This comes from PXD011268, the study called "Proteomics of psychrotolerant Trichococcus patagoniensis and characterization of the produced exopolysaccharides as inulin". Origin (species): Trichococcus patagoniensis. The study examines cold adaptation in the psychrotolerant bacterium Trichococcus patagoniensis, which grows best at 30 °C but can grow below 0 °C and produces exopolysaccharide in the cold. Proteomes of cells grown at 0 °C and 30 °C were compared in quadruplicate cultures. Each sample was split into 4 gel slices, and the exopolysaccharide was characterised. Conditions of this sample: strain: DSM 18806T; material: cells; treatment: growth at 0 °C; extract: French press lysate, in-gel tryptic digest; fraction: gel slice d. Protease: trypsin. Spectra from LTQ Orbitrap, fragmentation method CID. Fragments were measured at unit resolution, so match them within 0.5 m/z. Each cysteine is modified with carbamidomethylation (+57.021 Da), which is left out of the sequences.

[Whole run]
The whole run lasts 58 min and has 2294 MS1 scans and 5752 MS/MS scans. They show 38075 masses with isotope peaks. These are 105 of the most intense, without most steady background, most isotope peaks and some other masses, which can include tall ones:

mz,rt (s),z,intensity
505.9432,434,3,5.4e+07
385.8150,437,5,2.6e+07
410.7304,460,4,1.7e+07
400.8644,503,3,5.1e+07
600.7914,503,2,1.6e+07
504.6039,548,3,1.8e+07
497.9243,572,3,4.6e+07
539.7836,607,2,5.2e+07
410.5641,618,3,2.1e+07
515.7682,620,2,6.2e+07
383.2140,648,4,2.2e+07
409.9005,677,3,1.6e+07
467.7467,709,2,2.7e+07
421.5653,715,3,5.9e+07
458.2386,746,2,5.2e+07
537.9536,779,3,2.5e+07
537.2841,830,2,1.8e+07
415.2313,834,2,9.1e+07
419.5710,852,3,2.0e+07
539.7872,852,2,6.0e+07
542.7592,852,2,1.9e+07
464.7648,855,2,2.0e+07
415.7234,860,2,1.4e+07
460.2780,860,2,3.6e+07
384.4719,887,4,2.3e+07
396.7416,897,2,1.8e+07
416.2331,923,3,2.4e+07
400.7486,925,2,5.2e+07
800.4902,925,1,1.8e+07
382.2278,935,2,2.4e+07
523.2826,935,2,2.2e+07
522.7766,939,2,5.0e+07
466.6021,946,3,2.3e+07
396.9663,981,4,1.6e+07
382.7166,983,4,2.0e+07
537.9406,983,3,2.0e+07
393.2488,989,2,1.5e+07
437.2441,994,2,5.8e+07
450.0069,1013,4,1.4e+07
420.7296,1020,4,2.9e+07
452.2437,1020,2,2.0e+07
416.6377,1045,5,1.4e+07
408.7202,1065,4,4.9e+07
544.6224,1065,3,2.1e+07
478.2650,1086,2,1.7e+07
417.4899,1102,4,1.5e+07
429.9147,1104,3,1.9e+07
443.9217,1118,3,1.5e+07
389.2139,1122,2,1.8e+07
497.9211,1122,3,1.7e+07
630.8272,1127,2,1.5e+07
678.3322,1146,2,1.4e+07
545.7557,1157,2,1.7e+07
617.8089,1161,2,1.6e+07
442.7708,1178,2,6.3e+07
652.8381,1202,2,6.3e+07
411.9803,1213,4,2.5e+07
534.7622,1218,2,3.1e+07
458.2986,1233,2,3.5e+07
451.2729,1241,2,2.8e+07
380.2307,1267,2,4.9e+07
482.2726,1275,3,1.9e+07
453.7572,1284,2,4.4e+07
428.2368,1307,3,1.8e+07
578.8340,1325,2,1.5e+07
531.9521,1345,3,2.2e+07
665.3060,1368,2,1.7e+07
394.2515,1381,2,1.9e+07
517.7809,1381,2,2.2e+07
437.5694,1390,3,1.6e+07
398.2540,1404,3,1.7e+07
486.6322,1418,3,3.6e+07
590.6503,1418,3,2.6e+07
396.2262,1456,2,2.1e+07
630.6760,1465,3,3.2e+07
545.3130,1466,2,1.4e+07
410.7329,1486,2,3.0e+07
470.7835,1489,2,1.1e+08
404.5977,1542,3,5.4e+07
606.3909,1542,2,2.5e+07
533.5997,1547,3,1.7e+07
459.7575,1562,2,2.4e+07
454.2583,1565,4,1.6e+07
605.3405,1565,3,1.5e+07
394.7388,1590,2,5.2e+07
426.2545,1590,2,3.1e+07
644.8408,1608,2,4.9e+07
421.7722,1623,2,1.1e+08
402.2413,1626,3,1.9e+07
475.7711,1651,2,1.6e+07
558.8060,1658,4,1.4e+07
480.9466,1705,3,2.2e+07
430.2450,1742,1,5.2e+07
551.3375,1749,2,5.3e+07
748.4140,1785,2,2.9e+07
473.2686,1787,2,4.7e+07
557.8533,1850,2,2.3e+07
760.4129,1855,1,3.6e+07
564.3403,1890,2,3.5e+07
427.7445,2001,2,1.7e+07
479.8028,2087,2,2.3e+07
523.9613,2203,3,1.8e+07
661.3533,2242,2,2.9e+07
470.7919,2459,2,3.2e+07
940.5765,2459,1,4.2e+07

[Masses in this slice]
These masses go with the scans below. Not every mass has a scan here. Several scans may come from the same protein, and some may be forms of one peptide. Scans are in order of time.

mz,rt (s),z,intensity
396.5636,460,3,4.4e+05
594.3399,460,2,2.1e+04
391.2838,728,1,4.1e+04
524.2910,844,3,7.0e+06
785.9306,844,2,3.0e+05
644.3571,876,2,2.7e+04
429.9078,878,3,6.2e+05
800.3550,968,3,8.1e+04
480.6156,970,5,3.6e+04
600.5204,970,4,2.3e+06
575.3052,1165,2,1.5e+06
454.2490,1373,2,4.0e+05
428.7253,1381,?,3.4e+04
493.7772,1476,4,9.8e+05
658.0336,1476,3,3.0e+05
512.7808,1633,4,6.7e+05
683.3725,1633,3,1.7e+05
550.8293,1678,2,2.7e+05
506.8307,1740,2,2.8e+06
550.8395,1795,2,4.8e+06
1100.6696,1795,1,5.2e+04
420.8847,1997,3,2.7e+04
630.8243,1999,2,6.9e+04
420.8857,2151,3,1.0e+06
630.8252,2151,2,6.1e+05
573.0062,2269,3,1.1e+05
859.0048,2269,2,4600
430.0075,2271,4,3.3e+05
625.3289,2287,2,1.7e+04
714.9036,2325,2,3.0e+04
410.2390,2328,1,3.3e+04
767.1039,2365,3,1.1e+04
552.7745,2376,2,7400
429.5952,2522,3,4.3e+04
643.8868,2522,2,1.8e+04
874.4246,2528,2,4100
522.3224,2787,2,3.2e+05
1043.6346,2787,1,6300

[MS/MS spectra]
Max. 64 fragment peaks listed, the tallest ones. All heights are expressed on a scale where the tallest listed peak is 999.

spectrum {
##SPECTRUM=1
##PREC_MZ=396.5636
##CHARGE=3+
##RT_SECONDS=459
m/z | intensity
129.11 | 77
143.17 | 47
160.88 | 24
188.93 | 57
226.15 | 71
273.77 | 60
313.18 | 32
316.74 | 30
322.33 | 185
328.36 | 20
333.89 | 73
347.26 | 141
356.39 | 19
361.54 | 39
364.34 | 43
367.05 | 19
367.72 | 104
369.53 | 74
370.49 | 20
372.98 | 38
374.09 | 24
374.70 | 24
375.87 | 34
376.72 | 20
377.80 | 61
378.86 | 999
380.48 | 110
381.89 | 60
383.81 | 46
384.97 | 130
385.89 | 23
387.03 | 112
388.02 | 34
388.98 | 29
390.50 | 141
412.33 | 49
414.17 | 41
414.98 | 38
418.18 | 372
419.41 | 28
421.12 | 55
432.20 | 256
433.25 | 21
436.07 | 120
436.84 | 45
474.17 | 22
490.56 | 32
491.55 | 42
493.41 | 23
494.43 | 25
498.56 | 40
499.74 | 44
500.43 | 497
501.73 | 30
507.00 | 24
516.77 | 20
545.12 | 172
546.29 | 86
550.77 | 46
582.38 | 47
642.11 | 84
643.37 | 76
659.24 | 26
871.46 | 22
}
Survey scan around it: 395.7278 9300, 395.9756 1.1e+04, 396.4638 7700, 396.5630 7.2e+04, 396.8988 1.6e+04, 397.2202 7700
Leading candidate: STKDIPKATAR (99%)
From: Redox-sensing transcriptional repressor Rex (rex, A0A2T5I8B5)
Fragment matches: 347.26 is y3; 418.18 is y4; 643.37 is y6; 322.33 is y6++; 378.86 is y7++; 871.46 is y8; 436.07 is y8++; 500.43 is y9++; 550.77 is y10++; 367.72 is y10+++; 188.93 is b2; 432.20 is b4; 545.12 is b5; 642.11 is b6; 414.17 is b4-H2O; 390.50 is precursor-H2O+++; 433.25 is b4 isotope

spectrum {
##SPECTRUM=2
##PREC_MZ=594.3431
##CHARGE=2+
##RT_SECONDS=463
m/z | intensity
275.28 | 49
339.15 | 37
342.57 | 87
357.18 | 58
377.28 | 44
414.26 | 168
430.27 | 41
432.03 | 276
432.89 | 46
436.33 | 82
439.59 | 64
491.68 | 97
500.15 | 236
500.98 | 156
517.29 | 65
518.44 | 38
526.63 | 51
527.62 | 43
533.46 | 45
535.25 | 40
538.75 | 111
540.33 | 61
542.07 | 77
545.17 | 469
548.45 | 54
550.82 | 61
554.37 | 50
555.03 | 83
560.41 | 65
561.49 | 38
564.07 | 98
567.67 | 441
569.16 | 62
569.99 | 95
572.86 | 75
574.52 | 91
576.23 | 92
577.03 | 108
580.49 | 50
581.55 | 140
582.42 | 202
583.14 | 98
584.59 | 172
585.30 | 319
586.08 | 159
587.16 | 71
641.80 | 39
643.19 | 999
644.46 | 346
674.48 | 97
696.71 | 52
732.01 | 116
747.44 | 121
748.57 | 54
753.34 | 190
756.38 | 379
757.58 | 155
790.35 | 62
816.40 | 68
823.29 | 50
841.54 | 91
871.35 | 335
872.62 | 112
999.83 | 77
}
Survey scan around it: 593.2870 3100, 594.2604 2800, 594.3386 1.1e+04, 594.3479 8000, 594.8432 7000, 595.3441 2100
The same neutral mass as scan 1, at another charge and at about the same time. Recurring here: that scan's b4, b5, y6, y8, y8++, y9++ and y10++.
Leading candidate: STKDIPKATAR (99%)
From: Redox-sensing transcriptional repressor Rex (rex, A0A2T5I8B5)
Fragment matches: 643.19 is y6; 756.38 is y7; 871.35 is y8; 436.33 is y8++; 500.15 is y9++; 550.82 is y10++; 432.03 is b4; 545.17 is b5; 753.34 is b7-NH3; 823.29 is b8-H2O; 585.30 is precursor-H2O++; 432.89 is b4 isotope; 757.58 is y7 isotope

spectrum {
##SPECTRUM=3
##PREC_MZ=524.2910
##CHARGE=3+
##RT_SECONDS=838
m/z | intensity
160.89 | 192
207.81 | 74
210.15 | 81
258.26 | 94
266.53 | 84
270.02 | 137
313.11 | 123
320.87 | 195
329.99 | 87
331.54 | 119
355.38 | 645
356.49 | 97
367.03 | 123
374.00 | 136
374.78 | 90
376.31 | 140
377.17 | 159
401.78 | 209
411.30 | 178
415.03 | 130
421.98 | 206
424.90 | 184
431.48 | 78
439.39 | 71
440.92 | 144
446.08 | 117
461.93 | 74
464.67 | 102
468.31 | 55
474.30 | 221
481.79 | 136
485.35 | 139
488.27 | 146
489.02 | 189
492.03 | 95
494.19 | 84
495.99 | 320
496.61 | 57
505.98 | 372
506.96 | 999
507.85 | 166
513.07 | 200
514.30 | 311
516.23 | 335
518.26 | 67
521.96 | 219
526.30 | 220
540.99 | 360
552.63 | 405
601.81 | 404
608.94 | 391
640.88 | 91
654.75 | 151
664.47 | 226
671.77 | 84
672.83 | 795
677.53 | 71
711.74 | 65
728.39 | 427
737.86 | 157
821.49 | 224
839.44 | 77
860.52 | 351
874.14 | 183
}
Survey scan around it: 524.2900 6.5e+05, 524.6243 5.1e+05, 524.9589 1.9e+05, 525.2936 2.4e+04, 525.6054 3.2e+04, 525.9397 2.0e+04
Leading candidate: PEQITAAKASAQTVR (95%)
From: Large ribosomal subunit protein uL22 (rplV, A0A2T5IP96)
Fragment matches: 367.03 is y7++; 860.52 is y8; 552.63 is y11++; 608.94 is y12++; 672.83 is y13++; 737.86 is y14++; 355.38 is b3; 468.31 is b4; 839.44 is b8; 485.35 is y4-H2O; 518.26 is precursor-H2O+++; 356.49 is b3 isotope

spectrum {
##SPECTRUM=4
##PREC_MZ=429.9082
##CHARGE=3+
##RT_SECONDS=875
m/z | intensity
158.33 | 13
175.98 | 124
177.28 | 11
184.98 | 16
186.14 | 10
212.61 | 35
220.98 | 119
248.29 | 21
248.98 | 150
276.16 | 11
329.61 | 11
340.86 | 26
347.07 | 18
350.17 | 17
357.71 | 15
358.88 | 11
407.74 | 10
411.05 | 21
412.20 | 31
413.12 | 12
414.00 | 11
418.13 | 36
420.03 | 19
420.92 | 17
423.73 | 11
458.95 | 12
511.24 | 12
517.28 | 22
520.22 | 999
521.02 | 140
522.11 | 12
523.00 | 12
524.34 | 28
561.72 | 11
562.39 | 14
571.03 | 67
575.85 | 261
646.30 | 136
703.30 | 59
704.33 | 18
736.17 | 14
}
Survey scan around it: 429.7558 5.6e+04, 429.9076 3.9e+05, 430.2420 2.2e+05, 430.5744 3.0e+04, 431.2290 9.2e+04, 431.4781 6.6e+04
Leading candidate: FTPRGASPVVEK (90%)
From: Large ribosomal subunit protein uL22 (rplV, A0A2T5IP96)
Fragment matches: 520.22 is y10++; 571.03 is y11++; 248.98 is b2; 220.98 is a2

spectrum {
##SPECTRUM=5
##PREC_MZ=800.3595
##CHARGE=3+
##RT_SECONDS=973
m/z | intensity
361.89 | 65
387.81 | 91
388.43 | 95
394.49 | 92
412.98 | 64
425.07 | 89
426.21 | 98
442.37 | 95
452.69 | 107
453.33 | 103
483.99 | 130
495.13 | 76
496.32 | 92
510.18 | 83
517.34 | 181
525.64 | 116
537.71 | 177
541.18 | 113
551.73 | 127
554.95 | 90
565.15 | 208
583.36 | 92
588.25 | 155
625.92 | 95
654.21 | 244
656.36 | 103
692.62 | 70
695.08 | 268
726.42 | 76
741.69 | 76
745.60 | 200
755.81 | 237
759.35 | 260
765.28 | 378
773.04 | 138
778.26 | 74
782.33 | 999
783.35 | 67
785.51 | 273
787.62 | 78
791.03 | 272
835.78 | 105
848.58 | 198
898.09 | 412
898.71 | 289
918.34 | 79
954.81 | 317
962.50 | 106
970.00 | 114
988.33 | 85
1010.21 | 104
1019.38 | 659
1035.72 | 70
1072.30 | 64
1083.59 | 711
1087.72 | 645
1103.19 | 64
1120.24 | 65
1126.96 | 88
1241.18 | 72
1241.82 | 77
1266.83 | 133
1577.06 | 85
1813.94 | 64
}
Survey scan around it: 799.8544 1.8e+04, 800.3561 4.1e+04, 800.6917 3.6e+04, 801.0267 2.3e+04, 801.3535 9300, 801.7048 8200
Leading candidate: SHHVCASCGHYDGEVVIEKQS (99%)
From: Large ribosomal subunit protein bL32 (rpmF, A0A2T5IR30)
Fragment matches: 988.33 is y9; 495.13 is y9++; 1266.83 is y11; 541.18 is y14+++; 970.00 is y17++; 1087.72 is y19++; 898.09 is b16++; 954.81 is b17++; 1083.59 is b19++; 785.51 is y7-NH3; 1019.38 is y18++ or b18++

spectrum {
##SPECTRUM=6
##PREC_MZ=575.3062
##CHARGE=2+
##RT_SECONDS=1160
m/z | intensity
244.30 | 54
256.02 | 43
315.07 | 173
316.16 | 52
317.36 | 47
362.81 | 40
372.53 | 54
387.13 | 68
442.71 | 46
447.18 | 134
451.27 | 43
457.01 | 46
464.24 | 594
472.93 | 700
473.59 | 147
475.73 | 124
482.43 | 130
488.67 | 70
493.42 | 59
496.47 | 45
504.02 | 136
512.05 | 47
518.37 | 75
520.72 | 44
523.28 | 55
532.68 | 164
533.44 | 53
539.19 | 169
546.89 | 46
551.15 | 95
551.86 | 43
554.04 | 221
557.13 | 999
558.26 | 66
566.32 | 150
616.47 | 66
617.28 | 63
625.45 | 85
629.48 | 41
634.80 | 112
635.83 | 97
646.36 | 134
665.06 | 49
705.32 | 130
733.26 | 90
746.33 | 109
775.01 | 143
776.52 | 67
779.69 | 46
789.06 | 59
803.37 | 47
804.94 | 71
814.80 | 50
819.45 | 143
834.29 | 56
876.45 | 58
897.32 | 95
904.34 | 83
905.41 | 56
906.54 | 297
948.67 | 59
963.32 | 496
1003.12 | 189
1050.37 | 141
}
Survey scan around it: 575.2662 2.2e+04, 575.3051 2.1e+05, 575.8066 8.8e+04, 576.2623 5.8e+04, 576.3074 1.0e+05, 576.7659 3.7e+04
Leading candidate: VSSTELSEAVK (99%)
From: Redox-sensing transcriptional repressor Rex (rex, A0A2T5I8B5)
Fragment matches: 646.36 is y6; 775.01 is y7; 963.32 is y9; 482.43 is y9++; 1050.37 is y10; 504.02 is b5; 904.34 is b9; 1003.12 is b10; 256.02 is b3-H2O; 566.32 is precursor-H2O++; 905.41 is b9 isotope

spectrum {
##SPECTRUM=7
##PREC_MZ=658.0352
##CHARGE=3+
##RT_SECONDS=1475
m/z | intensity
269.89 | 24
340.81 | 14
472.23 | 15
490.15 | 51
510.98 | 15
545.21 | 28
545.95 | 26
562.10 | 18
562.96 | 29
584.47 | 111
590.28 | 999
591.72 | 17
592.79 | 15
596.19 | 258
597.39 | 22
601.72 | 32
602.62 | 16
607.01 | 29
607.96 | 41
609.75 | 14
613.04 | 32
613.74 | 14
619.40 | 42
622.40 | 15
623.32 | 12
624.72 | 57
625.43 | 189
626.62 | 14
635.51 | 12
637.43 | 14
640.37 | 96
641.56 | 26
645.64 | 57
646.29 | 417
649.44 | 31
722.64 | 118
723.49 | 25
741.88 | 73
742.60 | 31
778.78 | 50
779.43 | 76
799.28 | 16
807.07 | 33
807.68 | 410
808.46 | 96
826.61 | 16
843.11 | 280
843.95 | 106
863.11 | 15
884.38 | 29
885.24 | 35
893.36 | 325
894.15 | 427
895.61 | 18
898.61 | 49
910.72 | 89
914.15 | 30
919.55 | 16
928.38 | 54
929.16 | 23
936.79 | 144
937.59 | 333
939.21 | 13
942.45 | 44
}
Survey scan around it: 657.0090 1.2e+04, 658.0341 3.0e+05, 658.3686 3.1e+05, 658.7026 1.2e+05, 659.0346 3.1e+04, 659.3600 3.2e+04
Leading candidate: VSTAGLQILAKREDQNTK (99%)
From: V/A-type H+-transporting ATPase subunit K (C8U37_101250, A0A2T5IRF5)
Fragment matches: 490.15 is y4; 545.21 is y9++; 722.64 is y12++; 807.68 is y14++; 843.11 is y15++; 893.36 is y16++; 596.19 is y16+++; 625.43 is y17+++; 741.88 is b14++; 640.37 is b7-NH3; 641.56 is b7-NH3 isotope

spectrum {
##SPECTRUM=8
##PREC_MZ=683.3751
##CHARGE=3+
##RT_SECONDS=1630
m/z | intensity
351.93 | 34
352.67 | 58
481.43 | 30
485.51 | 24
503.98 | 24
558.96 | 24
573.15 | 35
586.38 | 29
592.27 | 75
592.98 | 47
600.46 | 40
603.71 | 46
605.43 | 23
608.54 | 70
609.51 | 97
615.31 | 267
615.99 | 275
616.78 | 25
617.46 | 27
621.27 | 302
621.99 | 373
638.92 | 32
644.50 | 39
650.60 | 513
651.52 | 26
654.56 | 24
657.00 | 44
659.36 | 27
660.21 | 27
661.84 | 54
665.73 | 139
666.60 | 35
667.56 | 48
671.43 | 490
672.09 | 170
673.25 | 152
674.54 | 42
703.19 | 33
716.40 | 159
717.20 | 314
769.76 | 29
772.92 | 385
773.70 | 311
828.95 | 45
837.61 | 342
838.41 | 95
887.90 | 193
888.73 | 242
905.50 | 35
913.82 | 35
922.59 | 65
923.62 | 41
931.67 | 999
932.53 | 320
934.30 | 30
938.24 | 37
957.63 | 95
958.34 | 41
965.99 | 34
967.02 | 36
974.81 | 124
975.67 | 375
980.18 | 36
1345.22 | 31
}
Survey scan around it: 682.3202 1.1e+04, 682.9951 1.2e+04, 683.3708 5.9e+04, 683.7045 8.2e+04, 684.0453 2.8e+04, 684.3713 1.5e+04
Leading candidate: VSSTELSEAVKVDSATIRR (99%)
From: Redox-sensing transcriptional repressor Rex (rex, A0A2T5I8B5)
Fragment matches: 608.54 is y11++; 716.40 is y13++; 772.92 is y14++; 837.61 is y15++; 887.90 is y16++; 931.67 is y17++; 974.81 is y18++; 650.60 is y18+++; 617.46 is b6; 615.99 is b12++; 717.20 is b14++

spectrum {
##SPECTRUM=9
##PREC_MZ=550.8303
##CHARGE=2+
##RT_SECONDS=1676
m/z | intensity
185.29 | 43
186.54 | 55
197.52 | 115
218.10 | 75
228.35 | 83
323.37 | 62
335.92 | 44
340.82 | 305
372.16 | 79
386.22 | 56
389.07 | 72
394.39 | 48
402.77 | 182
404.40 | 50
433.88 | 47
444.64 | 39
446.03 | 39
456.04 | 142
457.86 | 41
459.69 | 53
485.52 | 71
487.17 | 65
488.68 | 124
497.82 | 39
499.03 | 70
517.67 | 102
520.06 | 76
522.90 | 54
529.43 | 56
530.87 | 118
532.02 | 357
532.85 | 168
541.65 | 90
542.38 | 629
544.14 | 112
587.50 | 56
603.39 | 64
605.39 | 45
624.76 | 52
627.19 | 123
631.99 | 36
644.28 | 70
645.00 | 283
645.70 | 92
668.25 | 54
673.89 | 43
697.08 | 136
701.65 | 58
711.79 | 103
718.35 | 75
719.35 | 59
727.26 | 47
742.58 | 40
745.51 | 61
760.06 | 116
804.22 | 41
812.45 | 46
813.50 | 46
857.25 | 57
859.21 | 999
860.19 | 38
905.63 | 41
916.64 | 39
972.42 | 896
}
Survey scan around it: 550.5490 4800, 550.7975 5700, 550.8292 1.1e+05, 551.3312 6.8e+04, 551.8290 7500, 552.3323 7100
Leading candidate: KIVDGWLAAK (98%)
From: Deoxyribose-phosphate aldolase (deoC, A0A2T5IKD9)
Fragment matches: 218.10 is y2; 645.00 is y6; 760.06 is y7; 859.21 is y8; 972.42 is y9; 340.82 is b3; 456.04 is b4; 541.65 is precursor-H2O++; 860.19 is y8 isotope

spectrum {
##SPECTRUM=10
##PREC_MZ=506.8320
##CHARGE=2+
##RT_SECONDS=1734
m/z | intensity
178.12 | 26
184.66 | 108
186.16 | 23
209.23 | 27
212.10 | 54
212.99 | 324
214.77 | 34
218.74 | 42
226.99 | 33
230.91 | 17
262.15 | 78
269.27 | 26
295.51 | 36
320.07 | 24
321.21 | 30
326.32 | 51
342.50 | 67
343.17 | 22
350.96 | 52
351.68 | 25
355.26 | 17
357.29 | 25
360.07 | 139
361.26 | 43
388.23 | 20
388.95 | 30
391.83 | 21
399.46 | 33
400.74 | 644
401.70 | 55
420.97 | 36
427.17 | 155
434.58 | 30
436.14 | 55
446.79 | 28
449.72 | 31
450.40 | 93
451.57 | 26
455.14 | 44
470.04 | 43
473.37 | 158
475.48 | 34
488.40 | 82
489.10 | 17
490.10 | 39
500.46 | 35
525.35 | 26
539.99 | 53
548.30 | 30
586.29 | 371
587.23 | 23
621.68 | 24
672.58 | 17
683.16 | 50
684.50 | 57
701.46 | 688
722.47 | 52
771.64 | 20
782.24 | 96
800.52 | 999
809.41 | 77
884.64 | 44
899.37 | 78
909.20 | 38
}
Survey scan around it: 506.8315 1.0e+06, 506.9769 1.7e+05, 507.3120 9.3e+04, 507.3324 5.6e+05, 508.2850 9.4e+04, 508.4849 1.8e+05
Leading candidate: LVVDLIRGK (99%)
From: Large ribosomal subunit protein uL22 (rplV, A0A2T5IP96)
Fragment matches: 360.07 is y3; 473.37 is y4; 586.29 is y5; 701.46 is y6; 800.52 is y7; 400.74 is y7++; 899.37 is y8; 450.40 is y8++; 212.99 is b2; 427.17 is b4; 809.41 is b7; 782.24 is y7-H2O; 361.26 is y3 isotope; 587.23 is y5 isotope

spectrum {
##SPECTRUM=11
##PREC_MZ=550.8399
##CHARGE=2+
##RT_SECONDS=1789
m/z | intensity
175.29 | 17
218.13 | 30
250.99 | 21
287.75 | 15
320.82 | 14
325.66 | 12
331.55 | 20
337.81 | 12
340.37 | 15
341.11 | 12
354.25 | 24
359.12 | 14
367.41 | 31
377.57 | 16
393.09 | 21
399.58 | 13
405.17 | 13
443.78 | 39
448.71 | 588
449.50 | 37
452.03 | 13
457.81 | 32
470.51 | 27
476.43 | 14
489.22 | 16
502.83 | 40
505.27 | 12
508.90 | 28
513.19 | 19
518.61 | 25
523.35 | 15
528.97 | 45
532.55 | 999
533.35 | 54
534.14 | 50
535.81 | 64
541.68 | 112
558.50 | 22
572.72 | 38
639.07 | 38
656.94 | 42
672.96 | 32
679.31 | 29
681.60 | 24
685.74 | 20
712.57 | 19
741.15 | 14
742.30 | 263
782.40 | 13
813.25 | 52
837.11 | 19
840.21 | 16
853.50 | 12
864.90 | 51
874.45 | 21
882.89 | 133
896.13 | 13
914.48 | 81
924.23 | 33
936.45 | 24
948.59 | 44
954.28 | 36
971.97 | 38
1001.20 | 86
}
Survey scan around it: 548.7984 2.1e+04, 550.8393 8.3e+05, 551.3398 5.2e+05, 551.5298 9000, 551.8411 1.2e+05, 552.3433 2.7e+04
Leading candidate: VSTAGLQILAK (99%)
From: V/A-type H+-transporting ATPase subunit K (C8U37_101250, A0A2T5IRF5)
Fragment matches: 742.30 is y7; 813.25 is y8; 914.48 is y9; 1001.20 is y10; 528.97 is b6; 656.94 is b7; 954.28 is b10; 448.71 is y9-H2O++; 639.07 is b7-H2O; 936.45 is b10-H2O; 541.68 is precursor-H2O++

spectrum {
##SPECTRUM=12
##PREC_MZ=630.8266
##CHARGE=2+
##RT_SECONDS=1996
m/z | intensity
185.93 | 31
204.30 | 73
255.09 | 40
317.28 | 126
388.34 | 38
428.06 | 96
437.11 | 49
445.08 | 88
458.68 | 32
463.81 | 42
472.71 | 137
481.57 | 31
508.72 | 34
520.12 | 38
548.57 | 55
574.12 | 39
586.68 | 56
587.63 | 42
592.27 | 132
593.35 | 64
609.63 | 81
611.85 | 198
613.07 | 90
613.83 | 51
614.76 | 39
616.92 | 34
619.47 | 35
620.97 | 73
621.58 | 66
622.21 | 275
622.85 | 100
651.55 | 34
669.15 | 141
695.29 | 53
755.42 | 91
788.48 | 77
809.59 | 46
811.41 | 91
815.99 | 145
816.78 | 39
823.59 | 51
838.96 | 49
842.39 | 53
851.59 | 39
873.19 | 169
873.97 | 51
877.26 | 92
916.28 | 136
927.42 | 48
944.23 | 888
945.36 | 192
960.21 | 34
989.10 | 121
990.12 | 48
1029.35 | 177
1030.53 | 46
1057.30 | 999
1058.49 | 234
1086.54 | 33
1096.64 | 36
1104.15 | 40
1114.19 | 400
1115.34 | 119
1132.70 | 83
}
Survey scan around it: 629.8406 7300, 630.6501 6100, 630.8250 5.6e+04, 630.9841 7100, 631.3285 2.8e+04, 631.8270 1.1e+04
Leading candidate: RDFSYFGALGK (99%)
From: Redox-sensing transcriptional repressor Rex (rex, A0A2T5I8B5)
Fragment matches: 317.28 is y3; 445.08 is y5; 592.27 is y6; 755.42 is y7; 842.39 is y8; 989.10 is y9; 669.15 is b5; 815.99 is b6; 873.19 is b7; 944.23 is b8; 472.71 is b8++; 1057.30 is b9; 1114.19 is b10; 185.93 is y2-H2O; 574.12 is y6-H2O; 255.09 is b2-NH3; 916.28 is a8; 1029.35 is a9; 428.06 is y5-NH3 or b7-H2O++; 593.35 is y6 isotope; 945.36 is b8 isotope; 990.12 is y9 isotope; 1058.49 is b9 isotope; 1115.34 is b10 isotope

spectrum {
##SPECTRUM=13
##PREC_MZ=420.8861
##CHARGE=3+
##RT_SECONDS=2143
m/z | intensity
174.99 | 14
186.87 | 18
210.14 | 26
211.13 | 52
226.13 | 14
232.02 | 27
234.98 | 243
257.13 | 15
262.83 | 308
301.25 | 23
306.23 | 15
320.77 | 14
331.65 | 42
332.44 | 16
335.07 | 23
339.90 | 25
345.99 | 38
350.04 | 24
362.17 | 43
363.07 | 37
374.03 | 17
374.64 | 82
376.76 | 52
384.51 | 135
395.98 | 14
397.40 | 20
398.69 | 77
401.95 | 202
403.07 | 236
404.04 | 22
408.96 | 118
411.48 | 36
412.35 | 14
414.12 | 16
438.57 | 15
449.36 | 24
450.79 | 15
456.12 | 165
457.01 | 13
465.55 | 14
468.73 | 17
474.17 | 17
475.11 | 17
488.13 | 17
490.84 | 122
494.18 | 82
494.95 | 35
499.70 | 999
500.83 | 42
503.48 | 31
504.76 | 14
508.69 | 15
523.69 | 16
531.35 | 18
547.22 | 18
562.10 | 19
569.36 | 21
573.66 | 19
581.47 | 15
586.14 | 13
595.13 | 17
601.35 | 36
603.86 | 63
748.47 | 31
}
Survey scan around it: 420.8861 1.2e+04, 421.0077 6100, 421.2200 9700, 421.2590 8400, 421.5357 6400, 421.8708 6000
Leading candidate: DFSYFGALGKR (99%)
From: Redox-sensing transcriptional repressor Rex (rex, A0A2T5I8B5)
Fragment matches: 601.35 is y6; 301.25 is y6++; 748.47 is y7; 374.64 is y7++; 456.12 is y8++; 499.70 is y9++; 262.83 is b2; 350.04 is b3; 490.84 is y9-H2O++; 234.98 is a2

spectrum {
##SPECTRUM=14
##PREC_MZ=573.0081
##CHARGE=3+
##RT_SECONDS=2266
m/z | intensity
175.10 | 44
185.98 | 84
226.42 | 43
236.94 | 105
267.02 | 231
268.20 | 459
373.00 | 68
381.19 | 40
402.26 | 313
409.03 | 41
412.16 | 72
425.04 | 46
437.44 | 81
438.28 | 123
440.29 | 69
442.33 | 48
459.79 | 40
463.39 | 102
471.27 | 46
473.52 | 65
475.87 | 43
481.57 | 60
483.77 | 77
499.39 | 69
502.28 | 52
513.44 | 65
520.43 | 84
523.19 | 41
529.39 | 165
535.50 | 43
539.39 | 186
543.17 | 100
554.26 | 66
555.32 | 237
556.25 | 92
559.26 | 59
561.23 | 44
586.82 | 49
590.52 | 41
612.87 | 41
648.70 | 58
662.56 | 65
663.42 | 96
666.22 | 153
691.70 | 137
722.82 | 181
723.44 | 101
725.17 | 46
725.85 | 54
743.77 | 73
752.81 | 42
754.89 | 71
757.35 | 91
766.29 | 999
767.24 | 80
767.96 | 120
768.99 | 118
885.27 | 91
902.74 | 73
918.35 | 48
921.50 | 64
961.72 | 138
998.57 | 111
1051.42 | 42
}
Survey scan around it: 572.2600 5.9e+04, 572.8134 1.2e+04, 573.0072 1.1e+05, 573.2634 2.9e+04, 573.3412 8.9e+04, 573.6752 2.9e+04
Leading candidate: GKSIGEAISILKFTPR (99%)
From: Large ribosomal subunit protein uL22 (rplV, A0A2T5IP96)
Fragment matches: 175.10 is y1; 520.43 is y4; 961.72 is y8; 481.57 is y8++; 766.29 is y14++; 535.50 is b11++; 502.28 is y4-H2O; 555.32 is b6-NH3; 556.25 is b6-NH3 isotope

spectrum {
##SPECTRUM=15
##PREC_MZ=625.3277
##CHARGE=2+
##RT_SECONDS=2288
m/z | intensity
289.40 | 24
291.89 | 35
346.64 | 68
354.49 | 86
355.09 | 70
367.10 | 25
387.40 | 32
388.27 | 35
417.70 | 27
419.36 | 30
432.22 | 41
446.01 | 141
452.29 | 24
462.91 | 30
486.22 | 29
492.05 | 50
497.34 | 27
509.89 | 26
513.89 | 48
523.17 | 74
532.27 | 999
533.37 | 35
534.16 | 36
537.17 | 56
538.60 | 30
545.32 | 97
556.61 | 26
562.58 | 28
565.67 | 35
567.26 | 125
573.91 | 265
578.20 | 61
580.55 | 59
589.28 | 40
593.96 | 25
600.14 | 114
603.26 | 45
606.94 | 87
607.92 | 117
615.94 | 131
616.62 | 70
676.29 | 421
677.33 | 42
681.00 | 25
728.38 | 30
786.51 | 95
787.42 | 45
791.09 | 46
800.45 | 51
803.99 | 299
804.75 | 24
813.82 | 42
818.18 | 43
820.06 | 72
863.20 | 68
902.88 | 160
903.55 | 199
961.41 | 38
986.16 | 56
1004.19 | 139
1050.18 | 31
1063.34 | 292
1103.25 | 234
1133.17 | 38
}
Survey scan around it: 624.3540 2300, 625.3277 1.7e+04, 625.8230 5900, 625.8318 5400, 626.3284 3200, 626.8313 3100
Leading candidate: SVCVQPFWVK (99%)
From: Deoxyribose-phosphate aldolase (deoC, A0A2T5IKD9)
Fragment matches: 676.29 is y5; 803.99 is y6; 903.55 is y7; 1063.34 is y8; 532.27 is y8++; 446.01 is b4; 573.91 is b5; 818.18 is b7; 1004.19 is b8; 1103.25 is b9; 986.16 is b8-H2O; 615.94 is precursor-H2O++; 677.33 is y5 isotope

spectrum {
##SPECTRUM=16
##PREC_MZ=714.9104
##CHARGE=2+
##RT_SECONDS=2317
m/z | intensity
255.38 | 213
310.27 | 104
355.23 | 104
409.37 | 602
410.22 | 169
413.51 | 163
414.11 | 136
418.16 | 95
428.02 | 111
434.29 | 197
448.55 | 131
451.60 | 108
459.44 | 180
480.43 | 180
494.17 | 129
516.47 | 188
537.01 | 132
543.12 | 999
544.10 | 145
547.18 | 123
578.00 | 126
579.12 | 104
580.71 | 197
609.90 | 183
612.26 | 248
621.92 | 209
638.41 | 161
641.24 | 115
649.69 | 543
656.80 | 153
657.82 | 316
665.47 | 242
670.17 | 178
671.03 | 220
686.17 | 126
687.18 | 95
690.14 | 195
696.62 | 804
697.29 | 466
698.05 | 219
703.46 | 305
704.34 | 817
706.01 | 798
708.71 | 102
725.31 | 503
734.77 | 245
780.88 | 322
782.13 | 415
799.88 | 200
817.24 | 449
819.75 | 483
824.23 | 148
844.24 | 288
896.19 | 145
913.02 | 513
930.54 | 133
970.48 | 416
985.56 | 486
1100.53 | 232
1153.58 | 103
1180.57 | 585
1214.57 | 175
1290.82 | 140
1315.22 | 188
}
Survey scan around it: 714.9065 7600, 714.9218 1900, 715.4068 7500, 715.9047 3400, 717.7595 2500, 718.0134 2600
Leading candidate: LTNVALIGMGNLGR (99%)
From: a variant or close relative of Redox-sensing transcriptional repressor Rex (rex, A0A2T5I8B5)
Fragment matches: 704.34 is y7; 817.24 is y8; 409.37 is y8++; 930.54 is y9; 1100.53 is y11; 1214.57 is y12; 428.02 is b4; 612.26 is b6; 725.31 is b7; 782.13 is b8; 970.48 is b10; 706.01 is precursor-H2O++

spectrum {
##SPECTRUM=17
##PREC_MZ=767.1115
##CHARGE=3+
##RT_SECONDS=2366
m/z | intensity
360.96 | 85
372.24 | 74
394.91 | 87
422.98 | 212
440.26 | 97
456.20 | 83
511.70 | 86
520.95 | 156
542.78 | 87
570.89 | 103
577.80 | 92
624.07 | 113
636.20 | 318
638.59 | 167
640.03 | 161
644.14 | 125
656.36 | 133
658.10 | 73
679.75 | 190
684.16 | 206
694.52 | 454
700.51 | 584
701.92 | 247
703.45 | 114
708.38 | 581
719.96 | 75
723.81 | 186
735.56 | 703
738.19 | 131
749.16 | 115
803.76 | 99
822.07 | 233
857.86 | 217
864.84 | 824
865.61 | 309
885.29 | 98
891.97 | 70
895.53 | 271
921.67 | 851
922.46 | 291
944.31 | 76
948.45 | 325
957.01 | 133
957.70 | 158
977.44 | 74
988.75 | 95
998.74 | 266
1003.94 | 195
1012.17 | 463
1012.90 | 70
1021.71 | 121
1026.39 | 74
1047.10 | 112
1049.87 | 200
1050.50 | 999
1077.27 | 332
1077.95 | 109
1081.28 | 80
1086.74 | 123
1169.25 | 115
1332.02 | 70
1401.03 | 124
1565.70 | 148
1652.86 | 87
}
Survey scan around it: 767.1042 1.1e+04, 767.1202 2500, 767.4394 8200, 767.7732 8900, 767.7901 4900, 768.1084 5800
Leading candidate: SIGEAISILKFTPRGASPVVEK (99%)
From: Large ribosomal subunit protein uL22 (rplV, A0A2T5IP96)
Fragment matches: 570.89 is y11++; 708.38 is y13++; 921.67 is y17++; 957.01 is y18++; 638.59 is y18+++; 1021.71 is y19++; 1050.50 is y20++; 700.51 is y20+++; 738.19 is y21+++; 679.75 is b13++; 1077.27 is b21++; 456.20 is y4-H2O; 440.26 is b5-H2O; 864.84 is b17++ or y16++

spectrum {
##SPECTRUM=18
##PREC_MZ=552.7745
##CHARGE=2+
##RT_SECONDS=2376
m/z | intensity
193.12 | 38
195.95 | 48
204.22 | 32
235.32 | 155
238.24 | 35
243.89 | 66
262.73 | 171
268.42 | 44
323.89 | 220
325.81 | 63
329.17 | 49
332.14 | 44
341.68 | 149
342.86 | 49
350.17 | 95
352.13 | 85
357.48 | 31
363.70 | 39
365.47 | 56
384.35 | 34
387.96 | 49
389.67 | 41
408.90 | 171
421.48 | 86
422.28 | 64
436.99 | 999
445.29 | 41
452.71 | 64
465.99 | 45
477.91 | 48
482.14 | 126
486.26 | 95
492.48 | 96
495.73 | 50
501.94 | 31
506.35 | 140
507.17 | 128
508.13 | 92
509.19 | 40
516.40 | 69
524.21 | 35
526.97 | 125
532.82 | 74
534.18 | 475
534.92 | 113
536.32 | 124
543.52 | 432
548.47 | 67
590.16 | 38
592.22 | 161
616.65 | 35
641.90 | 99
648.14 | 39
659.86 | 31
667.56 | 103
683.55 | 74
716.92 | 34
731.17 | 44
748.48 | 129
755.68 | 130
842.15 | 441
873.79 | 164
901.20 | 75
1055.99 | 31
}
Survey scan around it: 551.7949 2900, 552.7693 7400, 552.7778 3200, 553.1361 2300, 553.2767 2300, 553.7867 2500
Compared with scan 13, this peptide measures about 156.10 Da lighter. Recurring here: scan 13's b3. Moved by the same mass, divided by the ion's charge: that scan's y6 to 445.29 (y5 here), y7 to 592.22 (y6 here), y9++ to 421.48 (y8++ here).
Leading candidate: DFSYFGALGK (99%)
From: Redox-sensing transcriptional repressor Rex (rex, A0A2T5I8B5)
Fragment matches: 204.22 is y2; 387.96 is y4; 445.29 is y5; 592.22 is y6; 842.15 is y8; 421.48 is y8++; 350.17 is b3; 901.20 is b8; 486.26 is y9-H2O++; 332.14 is b3-H2O; 543.52 is precursor-H2O++

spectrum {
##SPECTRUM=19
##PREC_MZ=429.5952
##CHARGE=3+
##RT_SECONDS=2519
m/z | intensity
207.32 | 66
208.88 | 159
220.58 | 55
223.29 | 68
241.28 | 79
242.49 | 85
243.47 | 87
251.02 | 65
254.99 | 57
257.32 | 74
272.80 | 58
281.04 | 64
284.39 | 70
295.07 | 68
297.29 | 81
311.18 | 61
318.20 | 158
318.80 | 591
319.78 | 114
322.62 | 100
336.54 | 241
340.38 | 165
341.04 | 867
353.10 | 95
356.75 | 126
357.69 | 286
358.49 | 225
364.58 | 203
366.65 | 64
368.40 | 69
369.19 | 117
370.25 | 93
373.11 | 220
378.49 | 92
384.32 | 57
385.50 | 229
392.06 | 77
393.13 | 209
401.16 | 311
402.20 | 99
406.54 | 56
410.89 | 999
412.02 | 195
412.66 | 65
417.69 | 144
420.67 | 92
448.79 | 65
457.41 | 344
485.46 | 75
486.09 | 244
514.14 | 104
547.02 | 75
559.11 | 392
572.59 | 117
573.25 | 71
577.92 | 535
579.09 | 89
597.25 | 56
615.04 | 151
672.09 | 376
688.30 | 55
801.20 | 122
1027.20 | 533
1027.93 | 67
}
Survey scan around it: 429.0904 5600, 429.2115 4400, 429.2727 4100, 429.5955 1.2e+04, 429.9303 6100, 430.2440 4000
Leading candidate: SRSEVLELIKL (99%)
From: GTP cyclohydrolase 1 (folE, A0A2T5IQW0)
Fragment matches: 373.11 is y3; 486.09 is y4; 243.47 is y4++; 615.04 is y5; 364.58 is y6++; 559.11 is b5; 672.09 is b6; 336.54 is b6++; 801.20 is b7; 401.16 is b7++; 457.41 is b8++; 1027.20 is b9; 514.14 is b9++; 577.92 is b10++; 597.25 is y5-H2O; 392.06 is b7-H2O++

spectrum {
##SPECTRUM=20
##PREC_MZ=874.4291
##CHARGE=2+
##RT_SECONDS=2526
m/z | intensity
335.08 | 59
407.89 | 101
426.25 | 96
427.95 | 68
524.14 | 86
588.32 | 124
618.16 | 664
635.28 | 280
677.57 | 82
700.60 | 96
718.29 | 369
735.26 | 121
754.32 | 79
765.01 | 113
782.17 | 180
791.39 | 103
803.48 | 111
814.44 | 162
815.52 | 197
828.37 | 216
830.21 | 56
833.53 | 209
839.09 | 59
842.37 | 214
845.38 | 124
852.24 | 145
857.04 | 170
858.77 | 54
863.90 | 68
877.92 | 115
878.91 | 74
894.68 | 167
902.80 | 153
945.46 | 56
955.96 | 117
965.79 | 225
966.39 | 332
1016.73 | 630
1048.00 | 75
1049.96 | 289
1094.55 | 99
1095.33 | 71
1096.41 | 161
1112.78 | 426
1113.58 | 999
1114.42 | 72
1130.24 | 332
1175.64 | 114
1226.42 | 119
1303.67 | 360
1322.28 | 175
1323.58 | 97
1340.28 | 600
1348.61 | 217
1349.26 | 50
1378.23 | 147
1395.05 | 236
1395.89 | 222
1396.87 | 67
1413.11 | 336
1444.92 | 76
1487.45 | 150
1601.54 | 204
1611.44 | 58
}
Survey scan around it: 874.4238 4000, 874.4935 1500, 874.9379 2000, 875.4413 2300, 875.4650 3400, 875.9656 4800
Leading candidate: M[Oxidation]LFNLFNSM[Oxidation]PSVSTK (99%)
From: Rhodanese-related sulfurtransferase (C8U37_10399, A0A2T5IPG2)
Fragment matches: 335.08 is y3; 618.16 is y6; 852.24 is y8; 966.39 is y9; 1113.58 is y10; 1226.42 is y11; 1340.28 is y12; 1487.45 is y13; 407.89 is b3; 635.28 is b5; 782.17 is b6; 1130.24 is b9; 1601.54 is b14; 1096.41 is y10-NH3; 754.32 is a6; 765.01 is y7 or b6-NH3; 1114.42 is y10 isotope

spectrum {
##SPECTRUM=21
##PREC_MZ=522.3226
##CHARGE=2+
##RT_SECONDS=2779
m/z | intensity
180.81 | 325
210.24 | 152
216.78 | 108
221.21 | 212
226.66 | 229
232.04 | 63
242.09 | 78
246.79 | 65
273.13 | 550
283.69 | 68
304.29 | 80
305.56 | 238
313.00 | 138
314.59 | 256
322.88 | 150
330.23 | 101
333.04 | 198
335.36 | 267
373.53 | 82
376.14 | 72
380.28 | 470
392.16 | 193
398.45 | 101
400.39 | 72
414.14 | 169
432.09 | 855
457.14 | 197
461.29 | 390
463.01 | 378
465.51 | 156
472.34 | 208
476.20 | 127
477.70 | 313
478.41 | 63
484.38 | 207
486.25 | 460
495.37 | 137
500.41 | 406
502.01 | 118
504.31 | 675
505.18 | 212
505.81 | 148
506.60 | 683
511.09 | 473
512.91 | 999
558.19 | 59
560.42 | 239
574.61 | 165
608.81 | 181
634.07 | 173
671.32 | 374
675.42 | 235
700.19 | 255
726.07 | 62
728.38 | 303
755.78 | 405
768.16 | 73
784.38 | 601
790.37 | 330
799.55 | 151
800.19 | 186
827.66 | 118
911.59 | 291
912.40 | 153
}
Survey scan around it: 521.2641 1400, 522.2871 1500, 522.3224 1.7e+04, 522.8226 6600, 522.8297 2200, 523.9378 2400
Relative to scan 19, the neutral mass is about 243.13 Da lighter. Shared peaks include that scan's y4. Shifted by that mass: that scan's b7 to 558.19 (b5 here), b9 to 784.38 (b7 here).
Leading candidate: SEVLELIKL (95%)
From: GTP cyclohydrolase 1 (folE, A0A2T5IQW0)
Fragment matches: 486.25 is y4; 728.38 is y6; 827.66 is y7; 216.78 is b2; 558.19 is b5; 671.32 is b6; 784.38 is b7; 242.09 is y2-H2O; 512.91 is precursor-H2O++

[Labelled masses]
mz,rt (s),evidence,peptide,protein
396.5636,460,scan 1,STKDIPKATAR,rex
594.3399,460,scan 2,STKDIPKATAR,rex
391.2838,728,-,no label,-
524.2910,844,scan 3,PEQITAAKASAQTVR,rplV
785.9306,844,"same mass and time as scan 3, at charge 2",PEQITAAKASAQTVR,rplV
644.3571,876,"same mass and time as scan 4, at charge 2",FTPRGASPVVEK,rplV
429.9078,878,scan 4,FTPRGASPVVEK,rplV
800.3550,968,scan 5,SHHVCASCGHYDGEVVIEKQS,rpmF
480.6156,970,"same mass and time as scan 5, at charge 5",SHHVCASCGHYDGEVVIEKQS,rpmF
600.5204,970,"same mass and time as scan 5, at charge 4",SHHVCASCGHYDGEVVIEKQS,rpmF
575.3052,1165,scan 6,VSSTELSEAVK,rex
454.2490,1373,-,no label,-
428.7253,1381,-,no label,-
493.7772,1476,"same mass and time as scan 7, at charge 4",VSTAGLQILAKREDQNTK,V/A-type H+-transporting ATPase subunit K (A0A2T5IRF5)
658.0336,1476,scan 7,VSTAGLQILAKREDQNTK,V/A-type H+-transporting ATPase subunit K (A0A2T5IRF5)
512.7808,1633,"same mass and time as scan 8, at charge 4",VSSTELSEAVKVDSATIRR,rex
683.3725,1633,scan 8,VSSTELSEAVKVDSATIRR,rex
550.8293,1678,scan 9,KIVDGWLAAK,deoC
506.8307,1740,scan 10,LVVDLIRGK,rplV
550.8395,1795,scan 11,VSTAGLQILAK,V/A-type H+-transporting ATPase subunit K (A0A2T5IRF5)
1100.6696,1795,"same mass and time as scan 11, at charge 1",VSTAGLQILAK,V/A-type H+-transporting ATPase subunit K (A0A2T5IRF5)
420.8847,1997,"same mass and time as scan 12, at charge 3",RDFSYFGALGK,rex
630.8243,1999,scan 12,RDFSYFGALGK,rex
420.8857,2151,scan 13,DFSYFGALGKR,rex
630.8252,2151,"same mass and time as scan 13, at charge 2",DFSYFGALGKR,rex
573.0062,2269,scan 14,GKSIGEAISILKFTPR,rplV
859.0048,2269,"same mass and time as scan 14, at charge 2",GKSIGEAISILKFTPR,rplV
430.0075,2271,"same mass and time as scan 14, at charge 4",GKSIGEAISILKFTPR,rplV
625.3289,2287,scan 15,SVCVQPFWVK,deoC
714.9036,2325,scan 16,LTNVALIGMGNLGR,a variant or close relative of rex
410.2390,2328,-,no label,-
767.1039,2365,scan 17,SIGEAISILKFTPRGASPVVEK,rplV
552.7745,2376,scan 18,DFSYFGALGK,rex
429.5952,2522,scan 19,SRSEVLELIKL,folE
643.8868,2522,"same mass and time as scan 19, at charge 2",SRSEVLELIKL,folE
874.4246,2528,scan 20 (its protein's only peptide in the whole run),M[Oxidation]LFNLFNSM[Oxidation]PSVSTK,Rhodanese-related sulfurtransferase (A0A2T5IPG2) (rests on one peptide)
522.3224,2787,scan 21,SEVLELIKL,folE
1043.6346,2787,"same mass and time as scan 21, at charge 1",SEVLELIKL,folE

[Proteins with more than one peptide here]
- Scans 1, 2, 6, 8, 12, 13, 16 and 18: 7 peptides of Redox-sensing transcriptional repressor Rex (rex, A0A2T5I8B5) or of its close relatives.
- Scans 3, 4, 10, 14 and 17: 5 peptides of Large ribosomal subunit protein uL22 (rplV, A0A2T5IP96). These scans cover residues 2-16 and 24-54 of its 118 residues.
- Scans 7 and 11: 2 peptides of V/A-type H+-transporting ATPase subunit K (C8U37_101250, A0A2T5IRF5). These scans cover residues 118-135 of its 161 residues.
- Scans 9 and 15: 2 peptides of Deoxyribose-phosphate aldolase (deoC, A0A2T5IKD9). These scans cover residues 37-46 and 212-221 of its 221 residues.
- Scans 19 and 21: 2 peptides of GTP cyclohydrolase 1 (folE, A0A2T5IQW0). These scans cover residues 175-185 of its 185 residues.